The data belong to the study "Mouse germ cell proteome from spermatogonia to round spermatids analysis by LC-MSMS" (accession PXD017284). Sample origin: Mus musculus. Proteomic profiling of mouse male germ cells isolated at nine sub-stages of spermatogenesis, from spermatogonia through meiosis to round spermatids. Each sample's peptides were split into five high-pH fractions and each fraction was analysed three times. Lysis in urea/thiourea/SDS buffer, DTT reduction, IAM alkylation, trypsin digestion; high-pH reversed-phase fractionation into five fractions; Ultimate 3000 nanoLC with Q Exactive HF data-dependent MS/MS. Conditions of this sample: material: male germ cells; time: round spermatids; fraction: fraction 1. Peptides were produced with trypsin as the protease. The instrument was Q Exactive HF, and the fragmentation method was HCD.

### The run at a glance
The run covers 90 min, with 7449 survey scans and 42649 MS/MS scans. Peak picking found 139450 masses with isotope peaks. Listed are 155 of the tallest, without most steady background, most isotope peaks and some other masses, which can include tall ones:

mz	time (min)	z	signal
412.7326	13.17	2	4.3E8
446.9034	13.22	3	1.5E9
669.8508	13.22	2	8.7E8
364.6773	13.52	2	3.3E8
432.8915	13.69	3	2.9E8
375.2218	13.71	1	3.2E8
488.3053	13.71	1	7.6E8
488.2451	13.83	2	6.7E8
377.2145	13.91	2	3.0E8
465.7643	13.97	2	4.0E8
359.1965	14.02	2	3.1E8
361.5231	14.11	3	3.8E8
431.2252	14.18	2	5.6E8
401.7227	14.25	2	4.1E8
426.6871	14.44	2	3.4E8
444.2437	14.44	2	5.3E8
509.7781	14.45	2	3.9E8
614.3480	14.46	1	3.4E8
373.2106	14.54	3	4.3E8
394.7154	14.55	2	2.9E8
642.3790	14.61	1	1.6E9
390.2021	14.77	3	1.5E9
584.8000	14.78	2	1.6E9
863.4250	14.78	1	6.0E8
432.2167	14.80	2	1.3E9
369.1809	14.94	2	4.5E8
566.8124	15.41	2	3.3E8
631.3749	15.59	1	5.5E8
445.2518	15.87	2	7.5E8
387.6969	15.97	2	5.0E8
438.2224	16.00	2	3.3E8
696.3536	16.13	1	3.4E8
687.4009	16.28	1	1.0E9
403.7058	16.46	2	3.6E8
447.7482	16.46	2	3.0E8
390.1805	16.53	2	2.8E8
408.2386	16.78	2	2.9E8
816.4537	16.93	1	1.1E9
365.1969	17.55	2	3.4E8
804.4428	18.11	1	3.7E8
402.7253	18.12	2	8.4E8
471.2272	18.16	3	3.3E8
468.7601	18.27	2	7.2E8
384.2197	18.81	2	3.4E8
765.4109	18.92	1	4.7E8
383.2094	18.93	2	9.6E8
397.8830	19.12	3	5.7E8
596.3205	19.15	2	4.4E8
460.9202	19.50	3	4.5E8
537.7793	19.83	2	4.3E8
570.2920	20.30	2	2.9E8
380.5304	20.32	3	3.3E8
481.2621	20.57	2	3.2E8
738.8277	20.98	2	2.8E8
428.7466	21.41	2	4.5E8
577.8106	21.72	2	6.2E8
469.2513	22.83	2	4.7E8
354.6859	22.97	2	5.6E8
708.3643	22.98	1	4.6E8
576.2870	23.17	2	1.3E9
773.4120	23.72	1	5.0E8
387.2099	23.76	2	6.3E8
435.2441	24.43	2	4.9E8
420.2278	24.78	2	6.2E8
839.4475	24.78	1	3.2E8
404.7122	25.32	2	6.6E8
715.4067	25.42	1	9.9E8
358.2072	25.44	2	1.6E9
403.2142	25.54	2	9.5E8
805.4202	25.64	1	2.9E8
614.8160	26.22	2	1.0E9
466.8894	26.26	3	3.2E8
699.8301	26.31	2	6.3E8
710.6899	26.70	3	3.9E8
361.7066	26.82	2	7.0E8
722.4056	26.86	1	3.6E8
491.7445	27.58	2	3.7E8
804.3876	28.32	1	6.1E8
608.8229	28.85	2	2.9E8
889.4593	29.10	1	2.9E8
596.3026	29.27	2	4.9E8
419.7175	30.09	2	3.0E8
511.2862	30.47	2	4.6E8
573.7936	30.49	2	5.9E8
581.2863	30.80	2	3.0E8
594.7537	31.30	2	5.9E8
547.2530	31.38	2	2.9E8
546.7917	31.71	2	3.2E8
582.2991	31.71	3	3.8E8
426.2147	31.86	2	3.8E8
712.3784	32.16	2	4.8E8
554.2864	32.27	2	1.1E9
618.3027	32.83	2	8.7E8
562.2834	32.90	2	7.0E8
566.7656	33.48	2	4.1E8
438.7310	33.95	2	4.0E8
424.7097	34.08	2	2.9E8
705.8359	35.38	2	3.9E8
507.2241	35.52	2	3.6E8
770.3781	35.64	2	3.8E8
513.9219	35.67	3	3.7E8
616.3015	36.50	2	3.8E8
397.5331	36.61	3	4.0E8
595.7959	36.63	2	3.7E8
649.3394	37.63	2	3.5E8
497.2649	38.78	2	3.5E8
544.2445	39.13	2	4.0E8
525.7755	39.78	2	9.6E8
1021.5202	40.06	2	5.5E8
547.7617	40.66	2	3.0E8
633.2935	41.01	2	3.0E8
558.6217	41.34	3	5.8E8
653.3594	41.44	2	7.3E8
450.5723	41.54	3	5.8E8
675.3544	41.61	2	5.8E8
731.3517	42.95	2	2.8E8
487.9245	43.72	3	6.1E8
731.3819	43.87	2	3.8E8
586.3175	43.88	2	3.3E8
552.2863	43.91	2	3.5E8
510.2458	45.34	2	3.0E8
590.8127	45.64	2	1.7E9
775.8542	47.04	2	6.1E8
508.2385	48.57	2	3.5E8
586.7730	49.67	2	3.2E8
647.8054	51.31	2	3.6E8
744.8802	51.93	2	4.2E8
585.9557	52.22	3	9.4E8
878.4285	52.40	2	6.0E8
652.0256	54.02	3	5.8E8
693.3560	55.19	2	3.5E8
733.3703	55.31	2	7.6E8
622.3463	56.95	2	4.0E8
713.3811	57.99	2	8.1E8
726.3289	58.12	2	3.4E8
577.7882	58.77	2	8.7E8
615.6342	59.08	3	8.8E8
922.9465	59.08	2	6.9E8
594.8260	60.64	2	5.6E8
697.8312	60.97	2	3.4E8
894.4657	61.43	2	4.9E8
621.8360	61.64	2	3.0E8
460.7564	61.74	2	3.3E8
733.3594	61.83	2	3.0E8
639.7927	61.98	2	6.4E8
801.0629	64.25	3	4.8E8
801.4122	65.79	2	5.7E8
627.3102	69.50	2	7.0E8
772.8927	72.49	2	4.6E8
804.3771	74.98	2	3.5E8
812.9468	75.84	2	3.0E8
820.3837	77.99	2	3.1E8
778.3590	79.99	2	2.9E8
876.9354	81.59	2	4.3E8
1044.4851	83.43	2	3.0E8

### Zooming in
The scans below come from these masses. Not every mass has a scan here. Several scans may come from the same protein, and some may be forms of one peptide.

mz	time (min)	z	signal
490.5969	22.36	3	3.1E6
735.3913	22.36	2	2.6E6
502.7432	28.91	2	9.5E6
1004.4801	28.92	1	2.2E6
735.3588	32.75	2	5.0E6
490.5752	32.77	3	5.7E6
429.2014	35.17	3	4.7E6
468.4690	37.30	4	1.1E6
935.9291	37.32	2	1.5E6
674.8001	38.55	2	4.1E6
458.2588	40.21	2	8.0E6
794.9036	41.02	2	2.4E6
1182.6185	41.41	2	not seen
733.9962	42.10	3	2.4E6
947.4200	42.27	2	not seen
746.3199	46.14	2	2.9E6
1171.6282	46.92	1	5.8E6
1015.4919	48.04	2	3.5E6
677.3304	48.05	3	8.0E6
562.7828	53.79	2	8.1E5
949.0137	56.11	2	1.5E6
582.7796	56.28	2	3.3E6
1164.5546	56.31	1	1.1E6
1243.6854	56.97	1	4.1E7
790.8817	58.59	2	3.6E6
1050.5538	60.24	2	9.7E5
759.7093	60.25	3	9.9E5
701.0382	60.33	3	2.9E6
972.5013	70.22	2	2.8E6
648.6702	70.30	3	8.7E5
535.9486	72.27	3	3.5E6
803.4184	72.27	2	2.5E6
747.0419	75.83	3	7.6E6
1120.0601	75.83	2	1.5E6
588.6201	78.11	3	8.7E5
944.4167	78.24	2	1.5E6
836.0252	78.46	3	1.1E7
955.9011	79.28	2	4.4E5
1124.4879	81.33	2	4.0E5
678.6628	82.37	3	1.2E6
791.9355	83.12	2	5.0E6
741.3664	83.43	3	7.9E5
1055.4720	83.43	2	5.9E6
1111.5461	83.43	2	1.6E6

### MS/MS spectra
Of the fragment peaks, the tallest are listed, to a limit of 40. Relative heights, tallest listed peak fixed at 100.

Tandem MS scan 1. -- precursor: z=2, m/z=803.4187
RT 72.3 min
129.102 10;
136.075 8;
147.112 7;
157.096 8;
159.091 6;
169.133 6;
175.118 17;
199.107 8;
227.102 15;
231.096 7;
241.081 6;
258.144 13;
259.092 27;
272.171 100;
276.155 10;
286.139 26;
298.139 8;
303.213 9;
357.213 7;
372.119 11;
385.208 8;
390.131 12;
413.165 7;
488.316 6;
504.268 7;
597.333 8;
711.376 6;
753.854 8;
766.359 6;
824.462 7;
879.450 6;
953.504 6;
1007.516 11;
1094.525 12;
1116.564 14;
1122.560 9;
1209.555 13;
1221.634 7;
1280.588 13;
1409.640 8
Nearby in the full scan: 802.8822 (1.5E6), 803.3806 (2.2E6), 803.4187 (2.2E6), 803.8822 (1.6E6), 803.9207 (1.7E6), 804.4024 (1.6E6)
Best hit: VGEVVDKLFDLDEK (firm, 99%)
Source protein: Protein SAAL1 (Saal1, Q9D2C2)
Annotation:
286.14,b3
258.14,a3
129.10,a2
276.16,y2
1122.56,y9
385.21,b4
157.10,b2
147.11,y1
1221.63,y10
357.21,a4
504.27,y4
879.45,y7
766.36,y6

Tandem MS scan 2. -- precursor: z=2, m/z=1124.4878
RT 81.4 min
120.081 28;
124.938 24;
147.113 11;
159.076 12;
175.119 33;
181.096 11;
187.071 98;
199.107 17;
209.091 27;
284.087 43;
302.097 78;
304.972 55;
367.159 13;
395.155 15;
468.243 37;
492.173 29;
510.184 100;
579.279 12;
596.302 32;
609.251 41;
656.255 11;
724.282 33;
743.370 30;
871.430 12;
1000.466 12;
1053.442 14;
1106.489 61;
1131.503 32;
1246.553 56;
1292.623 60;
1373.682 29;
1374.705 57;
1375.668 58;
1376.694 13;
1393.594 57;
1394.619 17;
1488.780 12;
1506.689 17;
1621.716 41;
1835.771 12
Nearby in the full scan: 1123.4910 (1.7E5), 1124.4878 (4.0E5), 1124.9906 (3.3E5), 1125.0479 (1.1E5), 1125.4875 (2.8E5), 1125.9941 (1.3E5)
Best hit: EPGEDVDLFDMEQFQSSFK (firm, 99%)
Source protein: Centromere protein N (Cenpn, Q9CZW2)
Annotation:
510.18,b5-H2O
187.07,int GE
302.10,int GED
1393.59,y11
284.09,int GED-H2O
1621.72,y13
609.25,b6-H2O
468.24,y4
724.28,b7-H2O
596.30,y5
1131.50,y9
743.37,y6
120.08,imm. F
209.09,b2-H2O
199.11,a2
1506.69,y12
395.16,b4-H2O
579.28,y5-NH3
159.08,int GE-CO
871.43,y7
1000.47,y8
147.11,y1

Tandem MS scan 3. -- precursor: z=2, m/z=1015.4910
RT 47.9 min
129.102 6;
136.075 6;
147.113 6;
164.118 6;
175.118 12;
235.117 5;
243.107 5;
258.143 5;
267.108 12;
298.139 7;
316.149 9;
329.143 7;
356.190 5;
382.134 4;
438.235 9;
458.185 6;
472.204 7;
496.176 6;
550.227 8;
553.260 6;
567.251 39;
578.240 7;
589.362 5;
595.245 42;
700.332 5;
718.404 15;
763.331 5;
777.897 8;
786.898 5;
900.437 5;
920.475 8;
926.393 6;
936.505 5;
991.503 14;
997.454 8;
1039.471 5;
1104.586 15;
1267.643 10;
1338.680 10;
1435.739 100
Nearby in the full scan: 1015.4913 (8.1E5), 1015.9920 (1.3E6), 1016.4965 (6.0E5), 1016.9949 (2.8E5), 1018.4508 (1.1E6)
Best hit: VNDEHPAYLASDEITTVR (firm, 99%)
Source protein: Dynamin-like GTPase OPA1, mitochondrial (Opa1, P58281)
Annotation:
1435.74,y13
595.25,b5
567.25,a5
718.40,y6
1104.59,y10
991.50,y9
267.11,int EH
175.12,y1
1338.68,y12
1267.64,y11
777.90,y14-H2O++
329.14,b3
458.19,b4
496.18,int NDEH
926.39,b8
136.08,imm. Y
763.33,b7
589.36,y5
1039.47,b9
235.12,int HP
786.90,y14++
382.13,int DEH

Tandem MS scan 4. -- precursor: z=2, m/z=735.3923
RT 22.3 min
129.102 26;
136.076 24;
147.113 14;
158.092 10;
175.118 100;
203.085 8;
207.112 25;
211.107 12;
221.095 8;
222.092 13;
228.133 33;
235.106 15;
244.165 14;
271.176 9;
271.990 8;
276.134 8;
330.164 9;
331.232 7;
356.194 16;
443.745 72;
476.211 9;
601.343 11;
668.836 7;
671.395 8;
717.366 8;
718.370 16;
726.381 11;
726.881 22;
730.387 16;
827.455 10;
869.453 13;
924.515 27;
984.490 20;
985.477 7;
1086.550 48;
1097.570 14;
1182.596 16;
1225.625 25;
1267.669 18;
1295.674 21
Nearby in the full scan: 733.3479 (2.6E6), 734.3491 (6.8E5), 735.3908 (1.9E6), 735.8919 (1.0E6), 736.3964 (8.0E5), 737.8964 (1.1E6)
Best hit: VQQLDRENQALR (firm, 99%)
Source protein: FYVE and coiled-coil domain-containing protein 1 (Fyco1, Q8VDC1)
Annotation:
175.12,y1
443.75,y7++
228.13,b2
1225.63,y10-NH3
726.88,parent-NH3++
1295.67,b11
984.49,y8-NH3
356.19,b3
730.39,y6
1182.60,b10
1097.57,y9-NH3
869.45,b7
211.11,b2-NH3
726.38,parent-H2O++
601.34,y5
158.09,y1-NH3
271.18,y2-NH3

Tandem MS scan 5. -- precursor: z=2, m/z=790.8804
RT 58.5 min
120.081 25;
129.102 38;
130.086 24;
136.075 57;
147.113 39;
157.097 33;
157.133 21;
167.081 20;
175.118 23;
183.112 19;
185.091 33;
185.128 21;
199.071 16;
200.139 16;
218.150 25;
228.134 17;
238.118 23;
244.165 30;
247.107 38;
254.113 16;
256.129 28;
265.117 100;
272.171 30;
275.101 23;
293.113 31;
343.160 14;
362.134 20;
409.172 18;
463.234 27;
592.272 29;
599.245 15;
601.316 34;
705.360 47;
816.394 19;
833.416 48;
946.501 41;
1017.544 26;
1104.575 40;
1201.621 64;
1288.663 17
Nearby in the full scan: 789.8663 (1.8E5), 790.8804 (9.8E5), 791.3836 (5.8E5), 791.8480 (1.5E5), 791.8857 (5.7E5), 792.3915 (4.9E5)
Best hit: EYSPSALQLENMAK (firm, 99%)
Source protein: FYVE and coiled-coil domain-containing protein 1 (Fyco1, Q8VDC1)
Annotation:
265.12,a2
1201.62,y11
136.08,imm. Y
833.42,y7
705.36,y6
946.50,y8
1104.58,y10
147.11,y1
129.10,y1-H2O
601.32,y11++
157.10,int SP-CO
185.09,int SP
293.11,b2
592.27,y5
256.13,int PSA
463.23,y4
1017.54,y9
218.15,y2
130.09,y1-NH3
238.12,int PSA-H2O
275.10,b2-H2O
157.13,int AL-CO
185.13,int AL
167.08,int SP-H2O
362.13,b3-H2O
816.39,y7-NH3
1288.66,y12
200.14,y2-H2O
343.16,int SPSA

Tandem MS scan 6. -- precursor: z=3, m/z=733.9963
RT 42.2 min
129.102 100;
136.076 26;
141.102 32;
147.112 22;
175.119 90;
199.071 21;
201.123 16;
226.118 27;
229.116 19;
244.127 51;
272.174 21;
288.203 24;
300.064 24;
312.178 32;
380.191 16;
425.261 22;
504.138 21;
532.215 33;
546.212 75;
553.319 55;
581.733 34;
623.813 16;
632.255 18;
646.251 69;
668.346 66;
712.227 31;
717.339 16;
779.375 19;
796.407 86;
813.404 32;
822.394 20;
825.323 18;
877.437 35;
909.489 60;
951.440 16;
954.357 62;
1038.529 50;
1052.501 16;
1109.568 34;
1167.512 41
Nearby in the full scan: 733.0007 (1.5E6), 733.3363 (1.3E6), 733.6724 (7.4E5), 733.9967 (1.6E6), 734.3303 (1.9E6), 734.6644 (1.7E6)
Best hit: C(pyrocam)SSEGAHLEHAELQDQLHR (fair, 70%); alternatively something else (speculative, 30%)
Source protein: FYVE and coiled-coil domain-containing protein 1 (Fyco1, Q8VDC1), if the peptide is right
Annotation:
175.12,y1
796.41,y6
546.21,b10++
646.25,b12++
668.35,y5
954.36,b9
909.49,y7
553.32,y4
1038.53,y8
877.44,y15++
581.73,b11++
1109.57,y9
312.18,y2
813.40,y13++
712.23,b7
300.06,b3-H2O
425.26,y3
504.14,b5
779.38,y6-NH3
825.32,b8
623.81,y10++
380.19,int HLE

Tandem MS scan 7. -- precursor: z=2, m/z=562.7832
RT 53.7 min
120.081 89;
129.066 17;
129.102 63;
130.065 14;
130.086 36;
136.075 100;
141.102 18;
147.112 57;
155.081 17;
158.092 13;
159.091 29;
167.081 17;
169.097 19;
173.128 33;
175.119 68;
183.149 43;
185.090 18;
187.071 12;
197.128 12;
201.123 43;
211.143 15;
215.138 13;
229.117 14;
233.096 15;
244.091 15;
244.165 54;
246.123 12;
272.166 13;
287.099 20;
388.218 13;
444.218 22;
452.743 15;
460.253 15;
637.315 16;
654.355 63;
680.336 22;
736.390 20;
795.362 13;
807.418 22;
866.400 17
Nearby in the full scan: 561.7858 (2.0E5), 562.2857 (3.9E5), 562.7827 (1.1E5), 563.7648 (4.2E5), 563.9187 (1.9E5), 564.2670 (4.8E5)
Best hit: YGPAVEDFVK (firm, 99%)
Source protein: Protein SAAL1 (Saal1, Q9D2C2)
Annotation:
136.08,imm. Y
120.08,imm. F
129.10,y1-H2O
147.11,y1
130.09,y1-NH3
807.42,y7
736.39,y6
637.32,y5
452.74,y8++

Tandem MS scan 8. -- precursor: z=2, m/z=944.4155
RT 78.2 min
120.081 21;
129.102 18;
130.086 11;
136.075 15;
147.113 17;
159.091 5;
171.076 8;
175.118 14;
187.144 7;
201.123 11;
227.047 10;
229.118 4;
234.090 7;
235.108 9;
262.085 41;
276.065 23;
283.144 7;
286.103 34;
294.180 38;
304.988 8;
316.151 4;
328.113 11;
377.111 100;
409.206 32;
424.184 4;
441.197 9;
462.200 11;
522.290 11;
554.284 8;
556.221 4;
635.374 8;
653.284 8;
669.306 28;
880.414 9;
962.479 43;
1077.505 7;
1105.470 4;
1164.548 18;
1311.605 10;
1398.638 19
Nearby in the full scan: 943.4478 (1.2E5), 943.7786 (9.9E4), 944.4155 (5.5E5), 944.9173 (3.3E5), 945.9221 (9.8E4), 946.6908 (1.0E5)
Best hit: TC(cam)DISFSDPDDLLN(deam)FK (firm, 99%)
Source protein: NEDD8-conjugating enzyme Ubc12 (Ube2m, P61082)
Annotation:
377.11,b3
962.48,y8
262.09,b2
294.18,y2
409.21,y3
669.31,int PDDLLN(deam)
276.07,int C(cam)D
120.08,imm. F
1398.64,y12
1164.55,y10
129.10,y1-H2O
147.11,y1
130.09,y1-NH3
201.12,int IS
328.11,int DPD
522.29,y4
1311.61,y11
235.11,int SF
441.20,int PDDL
635.37,y5
554.28,int PDDLL
234.09,a2
1077.51,y9
316.15,int DIS
229.12,int DI

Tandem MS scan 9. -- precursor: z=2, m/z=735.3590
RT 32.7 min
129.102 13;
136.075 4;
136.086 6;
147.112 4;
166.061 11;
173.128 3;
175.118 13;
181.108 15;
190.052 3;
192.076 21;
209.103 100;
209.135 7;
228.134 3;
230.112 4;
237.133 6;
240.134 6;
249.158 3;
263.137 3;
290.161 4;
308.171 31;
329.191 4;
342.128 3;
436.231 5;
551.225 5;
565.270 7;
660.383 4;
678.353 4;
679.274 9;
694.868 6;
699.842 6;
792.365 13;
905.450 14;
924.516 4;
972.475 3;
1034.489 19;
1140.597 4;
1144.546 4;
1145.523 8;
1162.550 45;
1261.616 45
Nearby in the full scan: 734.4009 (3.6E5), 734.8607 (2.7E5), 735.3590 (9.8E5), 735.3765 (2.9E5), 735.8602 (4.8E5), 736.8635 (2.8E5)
Best hit: AHVQELLQC(cam)SER (firm, 99%)
Source protein: FYVE and coiled-coil domain-containing protein 1 (Fyco1, Q8VDC1)
Annotation:
209.10,b2
1162.55,y9
1261.62,y10
308.17,b3
1034.49,y8
181.11,a2
905.45,y7
792.37,y6
175.12,y1
679.27,y5
1145.52,y9-NH3
565.27,b5
237.13,int HV
699.84,y11++
436.23,b4
551.23,y4
290.16,b3-H2O
678.35,b6
1144.55,y9-H2O
228.13,int VQ

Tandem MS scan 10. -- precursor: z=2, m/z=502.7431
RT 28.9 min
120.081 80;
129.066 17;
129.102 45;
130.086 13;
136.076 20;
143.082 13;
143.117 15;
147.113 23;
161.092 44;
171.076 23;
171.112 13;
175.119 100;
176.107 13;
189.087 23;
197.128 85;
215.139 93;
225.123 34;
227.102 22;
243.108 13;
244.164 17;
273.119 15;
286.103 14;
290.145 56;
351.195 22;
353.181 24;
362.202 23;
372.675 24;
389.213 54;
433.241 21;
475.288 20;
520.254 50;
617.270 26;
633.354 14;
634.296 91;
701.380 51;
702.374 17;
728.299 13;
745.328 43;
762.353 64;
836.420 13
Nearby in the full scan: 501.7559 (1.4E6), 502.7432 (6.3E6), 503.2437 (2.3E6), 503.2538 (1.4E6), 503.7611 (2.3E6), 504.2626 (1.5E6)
Best hit: ELQNMVDR (firm, 99%)
Source protein: FYVE and coiled-coil domain-containing protein 1 (Fyco1, Q8VDC1)
Annotation:
175.12,y1
215.14,a2
634.30,y5
762.35,y6
290.15,y2
389.21,y3
520.25,y4
745.33,y6-NH3
225.12,b2-H2O
617.27,y5-NH3
353.18,b3-H2O
372.68,y6-H2O++
273.12,y2-NH3
243.11,int QN

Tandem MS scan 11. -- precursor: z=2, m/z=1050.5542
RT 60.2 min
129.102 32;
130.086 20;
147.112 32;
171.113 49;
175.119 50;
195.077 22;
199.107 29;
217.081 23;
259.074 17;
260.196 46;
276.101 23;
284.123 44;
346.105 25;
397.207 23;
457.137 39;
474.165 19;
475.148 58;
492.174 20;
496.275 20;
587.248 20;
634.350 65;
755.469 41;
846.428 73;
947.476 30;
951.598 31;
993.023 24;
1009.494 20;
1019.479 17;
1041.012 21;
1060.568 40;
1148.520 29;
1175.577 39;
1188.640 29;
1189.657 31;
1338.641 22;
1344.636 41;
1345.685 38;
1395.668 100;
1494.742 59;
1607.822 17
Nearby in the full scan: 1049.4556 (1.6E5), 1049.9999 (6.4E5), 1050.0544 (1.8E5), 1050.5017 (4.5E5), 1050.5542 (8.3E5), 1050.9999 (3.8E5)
Best hit: TPPDTELHQEPVPADLVLK isolated at M+1 (good, 85%); alternatively something else (speculative, 15%)
Source protein: FYVE and coiled-coil domain-containing protein 1 (Fyco1, Q8VDC1)
Annotation:
171.11,a2
260.20,y2
284.12,int PAD
1344.64,b12
755.47,y7
129.10,y1-H2O
147.11,y1
951.60,y9
1148.52,b10
199.11,b2
397.21,int PADL
130.09,y1-NH3
496.28,int PADLV
1019.48,b9

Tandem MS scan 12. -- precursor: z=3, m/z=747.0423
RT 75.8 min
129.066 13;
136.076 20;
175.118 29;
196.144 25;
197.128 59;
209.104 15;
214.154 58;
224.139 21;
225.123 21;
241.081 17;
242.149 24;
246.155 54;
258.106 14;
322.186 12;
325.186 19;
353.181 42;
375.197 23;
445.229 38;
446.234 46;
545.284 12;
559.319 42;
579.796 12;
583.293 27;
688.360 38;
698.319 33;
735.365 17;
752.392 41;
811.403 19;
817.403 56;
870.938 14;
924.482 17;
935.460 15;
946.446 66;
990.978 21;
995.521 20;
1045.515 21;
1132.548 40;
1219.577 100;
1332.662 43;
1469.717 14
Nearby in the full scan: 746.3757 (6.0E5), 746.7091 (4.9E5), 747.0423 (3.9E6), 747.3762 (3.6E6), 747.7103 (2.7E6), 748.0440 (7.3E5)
Best hit: QLQESLAHLSSVEEELAEAR (firm, 99%)
Source protein: FYVE and coiled-coil domain-containing protein 1 (Fyco1, Q8VDC1)
Annotation:
1219.58,y11
946.45,y8
214.15,a2
817.40,y7
246.16,y2
446.23,y4
1332.66,y12
559.32,y5
353.18,b3-NH3
752.39,b7-H2O
1132.55,y10
445.23,b8-H2O++
688.36,y6
175.12,y1
242.15,b2
375.20,y3
225.12,b2-NH3
1045.52,y9
990.98,y18-NH3++
224.14,b2-H2O
735.37,y13++
209.10,int AH
935.46,y17++
258.11,int QE
870.94,y16++
1469.72,y13
545.28,b10-H2O++
322.19,int LAH

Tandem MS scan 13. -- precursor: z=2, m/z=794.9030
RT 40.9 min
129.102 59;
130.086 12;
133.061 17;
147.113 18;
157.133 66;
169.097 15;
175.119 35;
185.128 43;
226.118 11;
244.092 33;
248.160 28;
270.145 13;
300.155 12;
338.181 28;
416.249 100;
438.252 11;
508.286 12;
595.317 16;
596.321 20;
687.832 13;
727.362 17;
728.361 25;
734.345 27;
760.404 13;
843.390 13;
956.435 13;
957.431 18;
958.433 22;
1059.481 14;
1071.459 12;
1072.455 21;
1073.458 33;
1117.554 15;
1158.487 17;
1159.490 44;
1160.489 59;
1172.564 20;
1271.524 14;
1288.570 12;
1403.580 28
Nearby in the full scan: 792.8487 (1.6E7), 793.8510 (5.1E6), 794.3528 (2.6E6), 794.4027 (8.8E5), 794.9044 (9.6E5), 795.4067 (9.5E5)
Best hit: KNEVDEIC(cam)ALPATK isolated at M+1 (good, 90%)
Source protein: Host cell factor 2 (Hcfc2, Q9D968)
Annotation:
416.25,y4
129.10,y1-H2O
248.16,y2
1172.56,b10
147.11,y1
1117.55,y10
1059.48,b9
270.15,int PAT
760.40,y7
130.09,y1-NH3
226.12,b2-NH3

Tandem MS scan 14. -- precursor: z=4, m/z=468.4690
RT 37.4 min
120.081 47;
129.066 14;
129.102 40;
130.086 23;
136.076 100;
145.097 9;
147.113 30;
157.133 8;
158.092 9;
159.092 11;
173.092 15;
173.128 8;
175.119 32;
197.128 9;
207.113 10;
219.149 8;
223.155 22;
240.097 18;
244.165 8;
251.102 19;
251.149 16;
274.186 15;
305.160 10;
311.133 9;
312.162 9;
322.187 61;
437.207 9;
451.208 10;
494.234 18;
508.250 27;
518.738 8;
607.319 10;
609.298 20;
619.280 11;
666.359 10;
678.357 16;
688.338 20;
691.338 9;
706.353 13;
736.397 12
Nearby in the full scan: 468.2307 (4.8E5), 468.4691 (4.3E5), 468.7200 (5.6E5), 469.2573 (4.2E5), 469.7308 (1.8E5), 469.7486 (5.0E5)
Best hit: HIKEN(deam)DYYTPTGEFR (good, 95%)
Source protein: Dolichyl-diphosphooligosaccharide--protein glycosyltransferase subunit STT3A (Stt3a, P46978)
Annotation:
136.08,imm. Y
322.19,y2
120.08,imm. F
175.12,y1
508.25,y4
223.16,a2
688.34,y6-H2O
609.30,y5
251.15,b2
706.35,y6
451.21,b7++
305.16,y2-NH3
158.09,y1-NH3
312.16,b5++

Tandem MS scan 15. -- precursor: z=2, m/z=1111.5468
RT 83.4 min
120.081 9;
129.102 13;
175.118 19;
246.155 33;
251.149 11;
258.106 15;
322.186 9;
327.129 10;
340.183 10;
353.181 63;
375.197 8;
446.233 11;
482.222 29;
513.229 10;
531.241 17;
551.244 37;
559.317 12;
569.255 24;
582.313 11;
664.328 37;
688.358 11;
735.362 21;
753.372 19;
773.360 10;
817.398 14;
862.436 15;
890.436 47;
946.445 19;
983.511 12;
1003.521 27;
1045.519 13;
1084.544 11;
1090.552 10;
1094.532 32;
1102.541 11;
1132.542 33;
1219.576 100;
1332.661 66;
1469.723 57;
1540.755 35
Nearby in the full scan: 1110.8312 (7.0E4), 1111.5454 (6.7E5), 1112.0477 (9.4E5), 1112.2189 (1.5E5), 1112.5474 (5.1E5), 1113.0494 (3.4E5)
Against scan 12, the neutral mass is about 17.03 Da lighter. Recurring here: that scan's y7, y8, y9, y10, y11, y12, y13 and y13++.
Best hit: (pyro)-QLQESLAHLSSVEEELAEAR (firm, 99%)
Source protein: FYVE and coiled-coil domain-containing protein 1 (Fyco1, Q8VDC1)
Annotation:
1219.58,y11
1332.66,y12
353.18,b3
1469.72,y13
890.44,b8
664.33,b6-H2O
551.24,b5-H2O
1540.76,y14
1132.54,y10
246.16,y2
482.22,b4
1003.52,b9
569.26,b5
735.36,y13++
946.45,y8
753.37,b7
175.12,y1
258.11,int QE
862.44,y16-NH3++
817.40,y7
1045.52,y9
559.32,y5
1102.54,parent-H2O++
446.23,y4
251.15,int HL
688.36,y6
1090.55,b10
322.19,int LAH
375.20,y3

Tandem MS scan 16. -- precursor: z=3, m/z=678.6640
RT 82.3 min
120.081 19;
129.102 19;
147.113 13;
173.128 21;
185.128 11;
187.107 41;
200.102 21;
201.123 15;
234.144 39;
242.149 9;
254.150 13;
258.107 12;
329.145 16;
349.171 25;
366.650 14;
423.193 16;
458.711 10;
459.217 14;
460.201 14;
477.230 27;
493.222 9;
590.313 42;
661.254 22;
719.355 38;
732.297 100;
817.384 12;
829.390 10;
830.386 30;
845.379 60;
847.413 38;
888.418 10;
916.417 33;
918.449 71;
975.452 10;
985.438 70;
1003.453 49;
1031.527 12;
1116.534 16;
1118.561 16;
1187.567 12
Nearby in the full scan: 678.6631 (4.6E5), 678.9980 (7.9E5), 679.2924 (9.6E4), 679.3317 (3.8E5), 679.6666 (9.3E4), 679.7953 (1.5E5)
Best hit: DRMEEALASLAQELQDSK (firm, 99%)
Source protein: FYVE and coiled-coil domain-containing protein 1 (Fyco1, Q8VDC1)
Annotation:
732.30,b6
918.45,y8
985.44,b9-H2O
845.38,b7
1003.45,b9
590.31,y5
234.14,y2
847.41,y7
719.36,y6
916.42,b8
830.39,y7-NH3
477.23,y4
349.17,y3
661.25,b5
173.13,int SL-CO
200.10,int AQ
129.10,y1-H2O
1118.56,y10
423.19,b7++
1116.53,b10
329.15,int AQE
201.12,int SL
460.20,y4-NH3
459.22,y4-H2O
366.65,b6++
147.11,y1
817.38,a7
1031.53,y9
1187.57,b11
258.11,int QE
185.13,int AL
888.42,a8
458.71,b8++
975.45,a9
493.22,b9-H2O++
242.15,int LQ

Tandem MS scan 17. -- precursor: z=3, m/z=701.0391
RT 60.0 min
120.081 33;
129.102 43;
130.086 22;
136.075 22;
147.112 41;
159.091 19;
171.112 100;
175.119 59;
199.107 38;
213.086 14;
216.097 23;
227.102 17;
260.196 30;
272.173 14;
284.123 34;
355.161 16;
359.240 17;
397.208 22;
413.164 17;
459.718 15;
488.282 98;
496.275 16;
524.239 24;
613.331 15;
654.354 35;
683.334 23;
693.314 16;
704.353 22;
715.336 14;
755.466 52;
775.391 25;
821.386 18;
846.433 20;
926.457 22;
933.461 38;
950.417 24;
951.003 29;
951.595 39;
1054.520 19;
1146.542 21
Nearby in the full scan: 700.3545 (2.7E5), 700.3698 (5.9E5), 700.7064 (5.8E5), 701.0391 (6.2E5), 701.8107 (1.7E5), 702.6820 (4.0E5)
Best hit: TPPDTELHQEPVPADLVLK isolated at M+2 (good, 90%)
Source protein: FYVE and coiled-coil domain-containing protein 1 (Fyco1, Q8VDC1)
Annotation:
171.11,a2
755.47,y7
129.10,y1-H2O
147.11,y1
199.11,b2
284.12,int PAD
260.20,y2
951.00,y17++
130.09,y1-NH3
397.21,int PADL
693.31,int PDTELH
355.16,int QEP
496.28,int PADLV

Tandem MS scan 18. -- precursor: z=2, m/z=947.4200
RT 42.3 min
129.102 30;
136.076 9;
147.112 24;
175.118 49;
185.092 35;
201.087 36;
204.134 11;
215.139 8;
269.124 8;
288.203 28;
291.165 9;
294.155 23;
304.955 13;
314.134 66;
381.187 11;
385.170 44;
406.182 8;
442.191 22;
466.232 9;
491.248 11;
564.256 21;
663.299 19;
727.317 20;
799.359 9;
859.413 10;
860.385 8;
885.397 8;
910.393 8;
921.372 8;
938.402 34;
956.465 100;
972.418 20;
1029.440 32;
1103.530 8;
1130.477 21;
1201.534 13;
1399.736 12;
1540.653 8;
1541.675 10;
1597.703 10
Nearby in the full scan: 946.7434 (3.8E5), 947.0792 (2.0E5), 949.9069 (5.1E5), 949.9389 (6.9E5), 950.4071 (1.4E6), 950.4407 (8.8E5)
Best hit: VGHSC(cam)SYFPPVGDAESGK (firm, 99%)
Source protein: Rab9 effector protein with kelch motifs (Rabepk, Q8VCH5)
Annotation:
956.47,y10
129.10,a2
147.11,y1
294.16,b3
204.13,y2
381.19,b4
491.25,y5
859.41,y9
136.08,imm. Y
291.17,y3
1103.53,y11

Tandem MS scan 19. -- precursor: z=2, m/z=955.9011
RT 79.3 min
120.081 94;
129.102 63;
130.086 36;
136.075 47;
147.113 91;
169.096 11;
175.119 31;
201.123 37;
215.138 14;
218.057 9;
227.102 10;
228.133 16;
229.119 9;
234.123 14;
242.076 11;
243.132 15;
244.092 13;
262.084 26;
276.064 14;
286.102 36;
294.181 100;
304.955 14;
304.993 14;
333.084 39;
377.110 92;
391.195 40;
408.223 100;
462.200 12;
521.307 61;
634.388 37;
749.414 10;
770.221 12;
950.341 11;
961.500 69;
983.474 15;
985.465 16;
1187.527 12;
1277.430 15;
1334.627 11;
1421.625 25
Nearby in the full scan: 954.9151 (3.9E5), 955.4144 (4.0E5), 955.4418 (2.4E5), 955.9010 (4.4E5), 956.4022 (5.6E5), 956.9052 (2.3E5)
Compared with scan 8, the neutral mass is about 22.97 Da heavier. The peaks in common include that scan's b2, b3, y1 and y2. Moved by the same mass: scan 8's y10 to 1187.53, y12 to 1421.63.
Best hit: TC(cam)DISFSDPDDLLNFK with an aluminium ion in place of three protons (+23.958 Da); the site is not settled (good, 90%)
Source protein: NEDD8-conjugating enzyme Ubc12 (Ube2m, P61082)
Annotation:
294.18,y2
408.22,y3
120.08,imm. F
377.11,b3
147.11,y1
961.50,y8
129.10,y1-H2O
521.31,y4
391.20,y3-NH3
201.12,int IS
634.39,y5
130.09,y1-NH3
262.08,b2
1421.63,y12
228.13,int LN
1277.43,b11
276.06,int C(cam)D
1187.53,y10
749.41,y6
229.12,int DI

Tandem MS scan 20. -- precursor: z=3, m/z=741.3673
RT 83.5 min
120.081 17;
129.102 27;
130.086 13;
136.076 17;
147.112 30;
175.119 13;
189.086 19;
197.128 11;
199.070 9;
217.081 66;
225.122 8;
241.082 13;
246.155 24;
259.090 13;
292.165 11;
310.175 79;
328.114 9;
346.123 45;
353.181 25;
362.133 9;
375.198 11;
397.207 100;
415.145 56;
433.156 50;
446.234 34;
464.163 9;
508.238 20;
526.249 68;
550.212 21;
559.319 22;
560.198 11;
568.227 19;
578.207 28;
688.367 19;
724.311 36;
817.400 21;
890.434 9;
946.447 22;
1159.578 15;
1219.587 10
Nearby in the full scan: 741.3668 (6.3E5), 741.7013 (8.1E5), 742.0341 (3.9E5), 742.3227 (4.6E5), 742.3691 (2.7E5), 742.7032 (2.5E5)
Same neutral mass as scan 15, at another charge and at about the same time. Shared peaks include scan 15's y2, y3, y4, y5, y6, y7, y8 and y11.
Best hit: (pyro)-QLQESLAHLSSVEEELAEAR (firm, 99%)
Source protein: FYVE and coiled-coil domain-containing protein 1 (Fyco1, Q8VDC1)
Annotation:
446.23,y4
353.18,b3
246.16,y2
559.32,y5
946.45,y8
817.40,y7
688.37,y6
1159.58,b11-H2O
175.12,y1
197.13,a2
375.20,y3
1219.59,y11
890.43,b8
225.12,b2

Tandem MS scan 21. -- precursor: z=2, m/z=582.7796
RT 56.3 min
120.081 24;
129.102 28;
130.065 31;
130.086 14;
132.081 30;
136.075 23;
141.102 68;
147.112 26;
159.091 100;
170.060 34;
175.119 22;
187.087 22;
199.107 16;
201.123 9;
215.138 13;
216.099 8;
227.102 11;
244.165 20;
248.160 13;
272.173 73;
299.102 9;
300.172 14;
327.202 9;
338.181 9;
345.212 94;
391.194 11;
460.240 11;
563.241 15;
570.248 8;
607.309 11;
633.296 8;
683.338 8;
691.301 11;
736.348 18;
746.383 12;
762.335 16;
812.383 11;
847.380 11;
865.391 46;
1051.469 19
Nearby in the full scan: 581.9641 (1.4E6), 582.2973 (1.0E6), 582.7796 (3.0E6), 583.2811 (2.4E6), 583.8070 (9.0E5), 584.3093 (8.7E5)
Best hit: IWEEFDPTK (firm, 99%)
Source protein: Mitochondrial cardiolipin hydrolase (Pld6, Q5SWZ9)
Annotation:
159.09,imm. W
345.21,y3
272.17,a2
865.39,y7
129.10,y1-H2O
147.11,y1
120.08,imm. F
1051.47,y8
736.35,y6
199.11,int PT
130.09,y1-NH3
300.17,b2
248.16,y2
847.38,y7-H2O
607.31,y5
460.24,y4
327.20,y3-H2O
Likely also present: VTIANADLALAQGDTDR, charge 3, m/z 581.97; its peaks: y1 175.12, b2 201.12, y3 391.19, y5 563.24, y6 691.30, y7 762.34

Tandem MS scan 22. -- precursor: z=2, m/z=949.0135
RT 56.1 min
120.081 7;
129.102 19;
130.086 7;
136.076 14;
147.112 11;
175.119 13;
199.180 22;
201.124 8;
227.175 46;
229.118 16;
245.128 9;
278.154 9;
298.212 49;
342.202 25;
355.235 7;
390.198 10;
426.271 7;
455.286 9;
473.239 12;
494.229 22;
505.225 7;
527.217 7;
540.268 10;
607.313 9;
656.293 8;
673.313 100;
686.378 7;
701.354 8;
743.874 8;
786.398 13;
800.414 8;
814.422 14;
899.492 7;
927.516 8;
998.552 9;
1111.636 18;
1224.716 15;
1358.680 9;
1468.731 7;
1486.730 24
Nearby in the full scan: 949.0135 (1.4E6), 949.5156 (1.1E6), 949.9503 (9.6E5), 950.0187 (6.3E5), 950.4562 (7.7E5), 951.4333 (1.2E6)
Best hit: ILAIGASEDKLIPADNEK (firm, 99%)
Source protein: Dihydrolipoyllysine-residue acetyltransferase component of pyruvate dehydrogenase complex, mitochondrial (Dlat, Q8BMF4)
Annotation:
673.31,y6
298.21,b3
227.18,b2
1486.73,y14
199.18,a2
129.10,y1-H2O
1111.64,b11
1224.72,b12
786.40,y7
147.11,y1
390.20,y3
998.55,b10
1358.68,y12
743.87,y14++
800.41,y15++
656.29,y6-NH3
130.09,y1-NH3
1468.73,y14-H2O
355.24,int LAIG
505.23,y4

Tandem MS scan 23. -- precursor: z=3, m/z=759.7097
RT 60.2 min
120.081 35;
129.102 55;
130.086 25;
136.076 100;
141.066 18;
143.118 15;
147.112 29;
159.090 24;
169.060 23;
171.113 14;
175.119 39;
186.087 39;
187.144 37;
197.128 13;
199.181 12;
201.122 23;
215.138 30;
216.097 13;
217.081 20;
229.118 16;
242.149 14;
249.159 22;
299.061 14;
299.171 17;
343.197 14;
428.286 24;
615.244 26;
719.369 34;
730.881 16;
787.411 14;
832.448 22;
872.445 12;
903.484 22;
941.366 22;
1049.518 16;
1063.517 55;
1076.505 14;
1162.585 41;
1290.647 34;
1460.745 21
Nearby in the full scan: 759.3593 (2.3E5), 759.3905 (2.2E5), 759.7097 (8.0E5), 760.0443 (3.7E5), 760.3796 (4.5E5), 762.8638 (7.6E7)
Best hit: ANTDTAELGIQVC(cam)ALTAEKDR isolated at M+1 (firm, 99%)
Source protein: FYVE and coiled-coil domain-containing protein 1 (Fyco1, Q8VDC1)
Annotation:
1063.52,y9
1162.59,y10
175.12,y1
186.09,b2
719.37,y6
1290.65,y11
169.06,b2-NH3
832.45,y7
903.48,y8
1460.75,y13
299.17,int GIQ
730.88,y13++
787.41,y14++

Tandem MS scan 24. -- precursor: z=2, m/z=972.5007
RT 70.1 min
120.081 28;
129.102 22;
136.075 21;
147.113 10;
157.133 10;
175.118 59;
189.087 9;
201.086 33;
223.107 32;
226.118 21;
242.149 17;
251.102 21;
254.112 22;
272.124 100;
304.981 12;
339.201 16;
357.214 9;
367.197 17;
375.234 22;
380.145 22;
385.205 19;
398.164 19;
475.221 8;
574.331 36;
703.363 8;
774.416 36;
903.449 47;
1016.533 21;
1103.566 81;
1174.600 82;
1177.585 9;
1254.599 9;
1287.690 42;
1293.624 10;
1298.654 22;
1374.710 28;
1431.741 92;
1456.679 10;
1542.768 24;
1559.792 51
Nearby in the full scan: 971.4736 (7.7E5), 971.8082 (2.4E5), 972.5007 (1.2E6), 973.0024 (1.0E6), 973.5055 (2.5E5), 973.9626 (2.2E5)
Best hit: EAAIQGSLASLEAEQASIR (firm, 99%)
Source protein: FYVE and coiled-coil domain-containing protein 1 (Fyco1, Q8VDC1)
Annotation:
272.12,b3
1431.74,y14
1174.60,y11
1103.57,y10
175.12,y1
1559.79,y15
903.45,y8
1287.69,y12
574.33,y5
774.42,y7
201.09,b2
1374.71,y13
1542.77,y15-NH3
254.11,b3-H2O
375.23,y3
1016.53,y9
385.21,b4
242.15,int IQ
367.20,b4-H2O
357.21,a4
703.36,y6

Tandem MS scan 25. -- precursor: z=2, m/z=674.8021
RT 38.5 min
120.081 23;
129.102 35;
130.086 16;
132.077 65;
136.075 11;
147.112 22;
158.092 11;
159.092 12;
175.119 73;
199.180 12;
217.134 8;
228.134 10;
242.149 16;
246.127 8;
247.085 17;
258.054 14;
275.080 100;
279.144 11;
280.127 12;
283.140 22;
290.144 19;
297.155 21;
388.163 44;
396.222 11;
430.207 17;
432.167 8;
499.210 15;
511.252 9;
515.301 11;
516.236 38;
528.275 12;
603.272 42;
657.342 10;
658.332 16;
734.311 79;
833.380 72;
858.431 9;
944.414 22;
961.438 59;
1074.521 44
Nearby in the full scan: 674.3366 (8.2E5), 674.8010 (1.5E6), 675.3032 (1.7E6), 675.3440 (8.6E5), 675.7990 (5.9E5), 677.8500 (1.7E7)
Best hit: NC(cam)LQVMSPEDR (firm, 99%)
Source protein: Rab9 effector protein with kelch motifs (Rabepk, Q8VCH5)
Annotation:
275.08,b2
734.31,y6
175.12,y1
961.44,y8
388.16,b3
1074.52,y9
603.27,y5
516.24,y4
944.41,y8-NH3
290.14,y2
247.09,a2
242.15,int LQ
499.21,y4-NH3
258.05,b2-NH3
158.09,y1-NH3
228.13,int QV

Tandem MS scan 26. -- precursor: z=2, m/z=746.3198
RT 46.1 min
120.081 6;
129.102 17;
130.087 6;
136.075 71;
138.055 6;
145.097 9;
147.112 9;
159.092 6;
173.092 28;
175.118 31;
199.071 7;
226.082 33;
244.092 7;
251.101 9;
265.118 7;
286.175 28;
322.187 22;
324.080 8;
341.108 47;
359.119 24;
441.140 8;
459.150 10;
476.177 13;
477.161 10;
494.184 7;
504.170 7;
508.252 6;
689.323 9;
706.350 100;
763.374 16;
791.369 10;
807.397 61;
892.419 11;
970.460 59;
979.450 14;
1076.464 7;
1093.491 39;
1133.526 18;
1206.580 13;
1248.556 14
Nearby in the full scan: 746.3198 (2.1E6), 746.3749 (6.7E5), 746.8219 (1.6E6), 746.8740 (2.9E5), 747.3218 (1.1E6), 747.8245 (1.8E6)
Compared with scan 14, the neutral mass is about 379.22 Da lighter. The peaks in common include that scan's y1, y2, y4 and y6.
Best hit: ENDYYTPTGEFR (firm, 99%)
Source protein: Dolichyl-diphosphooligosaccharide--protein glycosyltransferase subunit STT3A (Stt3a, P46978)
Annotation:
706.35,y6
136.08,imm. Y
807.40,y7
970.46,y8
341.11,b3-H2O
226.08,b2-H2O
175.12,y1
359.12,b3
322.19,y2
1133.53,y9
1248.56,y10
689.32,y6-NH3
265.12,int YT
244.09,b2
504.17,b4-H2O
120.08,imm. F
508.25,y4
Likely also present: TALINSTGEEVAMR, charge 2, m/z 746.38; its peaks: b2 173.09, b3 286.18, y7 791.37, y8 892.42, y9 979.45, y10 1093.49, y11 1206.58

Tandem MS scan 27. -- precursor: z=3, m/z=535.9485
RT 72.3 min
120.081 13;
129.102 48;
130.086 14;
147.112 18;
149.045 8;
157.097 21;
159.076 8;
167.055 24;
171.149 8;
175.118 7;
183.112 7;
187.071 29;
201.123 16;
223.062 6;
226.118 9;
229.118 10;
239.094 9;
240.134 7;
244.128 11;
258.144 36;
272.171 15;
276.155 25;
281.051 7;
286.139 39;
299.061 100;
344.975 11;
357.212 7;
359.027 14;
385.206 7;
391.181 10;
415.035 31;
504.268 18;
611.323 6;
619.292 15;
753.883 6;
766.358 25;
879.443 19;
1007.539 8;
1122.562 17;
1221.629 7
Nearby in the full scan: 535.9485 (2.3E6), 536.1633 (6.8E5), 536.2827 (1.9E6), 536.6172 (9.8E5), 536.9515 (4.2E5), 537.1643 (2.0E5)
The same neutral mass as scan 1, at another charge and at about the same time. Shared peaks include scan 1's b4, y1, y2, y4, y6, y7, y9 and y10.
Best hit: VGEVVDKLFDLDEK (firm, 99%)
Source protein: Protein SAAL1 (Saal1, Q9D2C2)
Annotation:
129.10,a2
286.14,b3
258.14,a3
187.07,int GE
276.16,y2
766.36,y6
157.10,b2
879.44,y7
504.27,y4
147.11,y1
1122.56,y9
201.12,int EV-CO
619.29,y5
130.09,y1-NH3
120.08,imm. F
244.13,int DK
391.18,y3
229.12,int EV
159.08,int GE-CO
1007.54,y8
385.21,b4
357.21,a4
1221.63,y10
753.88,y13++
611.32,y10++

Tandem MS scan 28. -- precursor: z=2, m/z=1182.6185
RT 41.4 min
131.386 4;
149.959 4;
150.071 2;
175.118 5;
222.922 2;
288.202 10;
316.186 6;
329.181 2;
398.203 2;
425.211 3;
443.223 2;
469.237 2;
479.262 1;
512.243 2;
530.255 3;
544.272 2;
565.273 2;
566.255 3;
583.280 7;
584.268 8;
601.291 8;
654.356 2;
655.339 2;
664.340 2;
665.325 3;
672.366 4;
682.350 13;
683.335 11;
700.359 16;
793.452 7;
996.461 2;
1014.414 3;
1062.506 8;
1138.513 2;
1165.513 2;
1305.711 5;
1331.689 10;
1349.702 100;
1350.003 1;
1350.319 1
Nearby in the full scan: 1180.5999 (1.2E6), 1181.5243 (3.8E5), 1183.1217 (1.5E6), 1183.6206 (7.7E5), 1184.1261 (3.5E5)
Best hit: no reliable match

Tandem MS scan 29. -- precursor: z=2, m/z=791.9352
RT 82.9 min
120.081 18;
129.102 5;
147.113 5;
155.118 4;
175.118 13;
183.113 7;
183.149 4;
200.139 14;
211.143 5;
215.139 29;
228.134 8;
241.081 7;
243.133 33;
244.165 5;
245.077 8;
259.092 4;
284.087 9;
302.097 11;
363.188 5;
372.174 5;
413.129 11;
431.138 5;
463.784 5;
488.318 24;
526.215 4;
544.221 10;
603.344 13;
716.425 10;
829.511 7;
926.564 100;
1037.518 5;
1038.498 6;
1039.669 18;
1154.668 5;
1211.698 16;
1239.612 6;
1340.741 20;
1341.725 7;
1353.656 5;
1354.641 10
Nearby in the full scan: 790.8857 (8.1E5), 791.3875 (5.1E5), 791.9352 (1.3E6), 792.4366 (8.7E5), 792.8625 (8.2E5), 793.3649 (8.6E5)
Best hit: IEEGDLPLIDSLIR (firm, 99%)
Source protein: Protein SAAL1 (Saal1, Q9D2C2)
Annotation:
926.56,y8
243.13,b2
215.14,a2
488.32,y4
1340.74,y12
1211.70,y11
175.12,y1
603.34,y5
302.10,int EGD
544.22,b5
716.43,y6
284.09,int EGD-H2O
241.08,int EE-H2O
829.51,y7
1154.67,y10
431.14,int EEGD
463.78,y8++
211.14,int LP
372.17,b3
183.15,int LP-CO
259.09,int EE
526.22,b5-H2O

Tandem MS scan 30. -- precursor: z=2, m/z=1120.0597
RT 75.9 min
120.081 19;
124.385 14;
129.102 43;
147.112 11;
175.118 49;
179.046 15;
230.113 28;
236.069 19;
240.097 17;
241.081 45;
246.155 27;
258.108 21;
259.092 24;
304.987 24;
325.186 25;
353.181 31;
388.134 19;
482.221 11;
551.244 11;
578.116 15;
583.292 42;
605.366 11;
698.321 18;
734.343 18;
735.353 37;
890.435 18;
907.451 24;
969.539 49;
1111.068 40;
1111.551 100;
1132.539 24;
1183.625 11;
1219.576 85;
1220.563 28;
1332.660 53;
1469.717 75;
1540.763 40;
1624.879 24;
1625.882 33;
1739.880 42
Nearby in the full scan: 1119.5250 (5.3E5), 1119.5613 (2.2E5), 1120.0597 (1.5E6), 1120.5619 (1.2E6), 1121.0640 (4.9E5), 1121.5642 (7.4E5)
Same neutral mass as scan 12, in a different charge state and at about the same time. Shared peaks include scan 12's y1, y2, y10, y11, y12 and y13.
Best hit: QLQESLAHLSSVEEELAEAR (good, 90%)
Source protein: FYVE and coiled-coil domain-containing protein 1 (Fyco1, Q8VDC1)
Annotation:
1111.55,parent-NH3++
1219.58,y11
1469.72,y13
1332.66,y12
175.12,y1
241.08,int EE-H2O
1540.76,y14
353.18,b3-NH3
230.11,int QE-CO
246.16,y2
1132.54,y10
259.09,int EE
907.45,b8
258.11,int QE
388.13,int EEE
890.44,b8-NH3
240.10,int QE-H2O
482.22,b4-NH3

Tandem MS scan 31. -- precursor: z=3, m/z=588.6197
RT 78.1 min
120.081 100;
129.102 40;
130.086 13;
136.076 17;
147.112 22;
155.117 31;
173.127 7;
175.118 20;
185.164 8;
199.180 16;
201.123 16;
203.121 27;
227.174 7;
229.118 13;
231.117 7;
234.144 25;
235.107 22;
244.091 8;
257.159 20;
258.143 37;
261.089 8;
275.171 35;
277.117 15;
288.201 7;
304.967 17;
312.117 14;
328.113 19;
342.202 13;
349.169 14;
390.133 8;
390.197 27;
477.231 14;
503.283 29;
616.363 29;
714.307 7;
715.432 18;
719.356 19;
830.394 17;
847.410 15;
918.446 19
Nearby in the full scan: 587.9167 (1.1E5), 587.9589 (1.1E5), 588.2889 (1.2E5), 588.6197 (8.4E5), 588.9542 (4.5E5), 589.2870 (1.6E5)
Best hit: MEEALASLAQELQDSK isolated at M+1 (firm, 99%)
Source protein: FYVE and coiled-coil domain-containing protein 1 (Fyco1, Q8VDC1)
Annotation:
129.10,y1-H2O
234.14,y2
147.11,y1
918.45,y8
719.36,y6
830.39,y7-NH3
847.41,y7
477.23,y4
349.17,y3
130.09,y1-NH3
390.13,b3
261.09,b2
714.31,b7-H2O

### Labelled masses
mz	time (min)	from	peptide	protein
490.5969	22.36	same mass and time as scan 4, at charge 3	VQQLDRENQALR	Fyco1
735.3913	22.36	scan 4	VQQLDRENQALR	Fyco1
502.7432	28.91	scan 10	ELQNMVDR	Fyco1
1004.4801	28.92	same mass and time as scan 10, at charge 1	ELQNMVDR	Fyco1
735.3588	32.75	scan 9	AHVQELLQC(cam)SER	Fyco1
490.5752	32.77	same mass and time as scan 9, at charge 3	AHVQELLQC(cam)SER	Fyco1
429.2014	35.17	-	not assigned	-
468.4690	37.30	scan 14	HIKEN(deam)DYYTPTGEFR	Stt3a
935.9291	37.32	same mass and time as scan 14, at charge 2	HIKEN(deam)DYYTPTGEFR	Stt3a
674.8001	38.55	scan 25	NC(cam)LQVMSPEDR	Rabepk
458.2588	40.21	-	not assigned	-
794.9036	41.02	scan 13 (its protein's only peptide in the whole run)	KNEVDEIC(cam)ALPATK isolated at M+1	Hcfc2 (rests on one peptide)
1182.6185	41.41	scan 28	not assigned	-
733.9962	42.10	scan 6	C(pyrocam)SSEGAHLEHAELQDQLHR (uncertain)	Fyco1, if the peptide is right
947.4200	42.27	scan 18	VGHSC(cam)SYFPPVGDAESGK	Rabepk
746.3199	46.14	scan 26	ENDYYTPTGEFR	Stt3a
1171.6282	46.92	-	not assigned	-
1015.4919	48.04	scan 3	VNDEHPAYLASDEITTVR	Opa1
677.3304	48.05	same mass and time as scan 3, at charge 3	VNDEHPAYLASDEITTVR	Opa1
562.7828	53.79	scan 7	YGPAVEDFVK	Saal1
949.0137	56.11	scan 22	ILAIGASEDKLIPADNEK	Dlat
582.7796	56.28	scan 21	IWEEFDPTK	Pld6
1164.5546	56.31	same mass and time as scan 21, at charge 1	IWEEFDPTK	Pld6
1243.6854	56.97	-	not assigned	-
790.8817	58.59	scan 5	EYSPSALQLENMAK	Fyco1
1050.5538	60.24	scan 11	TPPDTELHQEPVPADLVLK isolated at M+1	Fyco1
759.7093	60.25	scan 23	ANTDTAELGIQVC(cam)ALTAEKDR isolated at M+1	Fyco1
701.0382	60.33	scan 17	TPPDTELHQEPVPADLVLK isolated at M+2	Fyco1
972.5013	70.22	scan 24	EAAIQGSLASLEAEQASIR	Fyco1
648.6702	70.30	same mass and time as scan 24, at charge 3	EAAIQGSLASLEAEQASIR	Fyco1
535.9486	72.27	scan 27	VGEVVDKLFDLDEK	Saal1
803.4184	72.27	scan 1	VGEVVDKLFDLDEK	Saal1
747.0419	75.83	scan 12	QLQESLAHLSSVEEELAEAR	Fyco1
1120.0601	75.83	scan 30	QLQESLAHLSSVEEELAEAR	Fyco1
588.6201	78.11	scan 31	MEEALASLAQELQDSK isolated at M+1	Fyco1
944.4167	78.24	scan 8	TC(cam)DISFSDPDDLLN(deam)FK	Ube2m
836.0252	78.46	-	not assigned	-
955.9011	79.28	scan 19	TC(cam)DISFSDPDDLLNFK plus an aluminium ion in place of three protons (+23.958 Da), site not determined	Ube2m
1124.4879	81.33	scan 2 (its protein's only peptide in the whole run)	EPGEDVDLFDMEQFQSSFK	Cenpn (rests on one peptide)
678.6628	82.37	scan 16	DRMEEALASLAQELQDSK	Fyco1
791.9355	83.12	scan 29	IEEGDLPLIDSLIR	Saal1
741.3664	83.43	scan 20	(pyro)-QLQESLAHLSSVEEELAEAR	Fyco1
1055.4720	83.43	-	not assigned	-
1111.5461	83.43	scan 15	(pyro)-QLQESLAHLSSVEEELAEAR	Fyco1

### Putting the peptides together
- Scans 1, 7, 27 and 29: 3 peptides of Protein SAAL1 (Saal1, Q9D2C2). These scans cover residues 203-216, 345-358 and 441-450 of its 474 residues.
- Scans 4, 5, 9, 10, 11, 12, 15, 16, 17, 20, 23, 24, 30 and 31: 10 peptides of FYVE and coiled-coil domain-containing protein 1 (Fyco1, Q8VDC1). These scans cover residues 253-264, 327-340, 372-390, 463-482, 588-595, 617-635, 799-810 and 860-896 of its 1437 residues. Scan 6 may belong here too.
- Scans 14 and 26: 2 peptides of Dolichyl-diphosphooligosaccharide--protein glycosyltransferase subunit STT3A (Stt3a, P46978). These scans cover residues 611-625 of its 705 residues.
- Scans 18 and 25: 2 peptides of Rab9 effector protein with kelch motifs (Rabepk, Q8VCH5). These scans cover residues 40-57 and 122-132 of its 380 residues.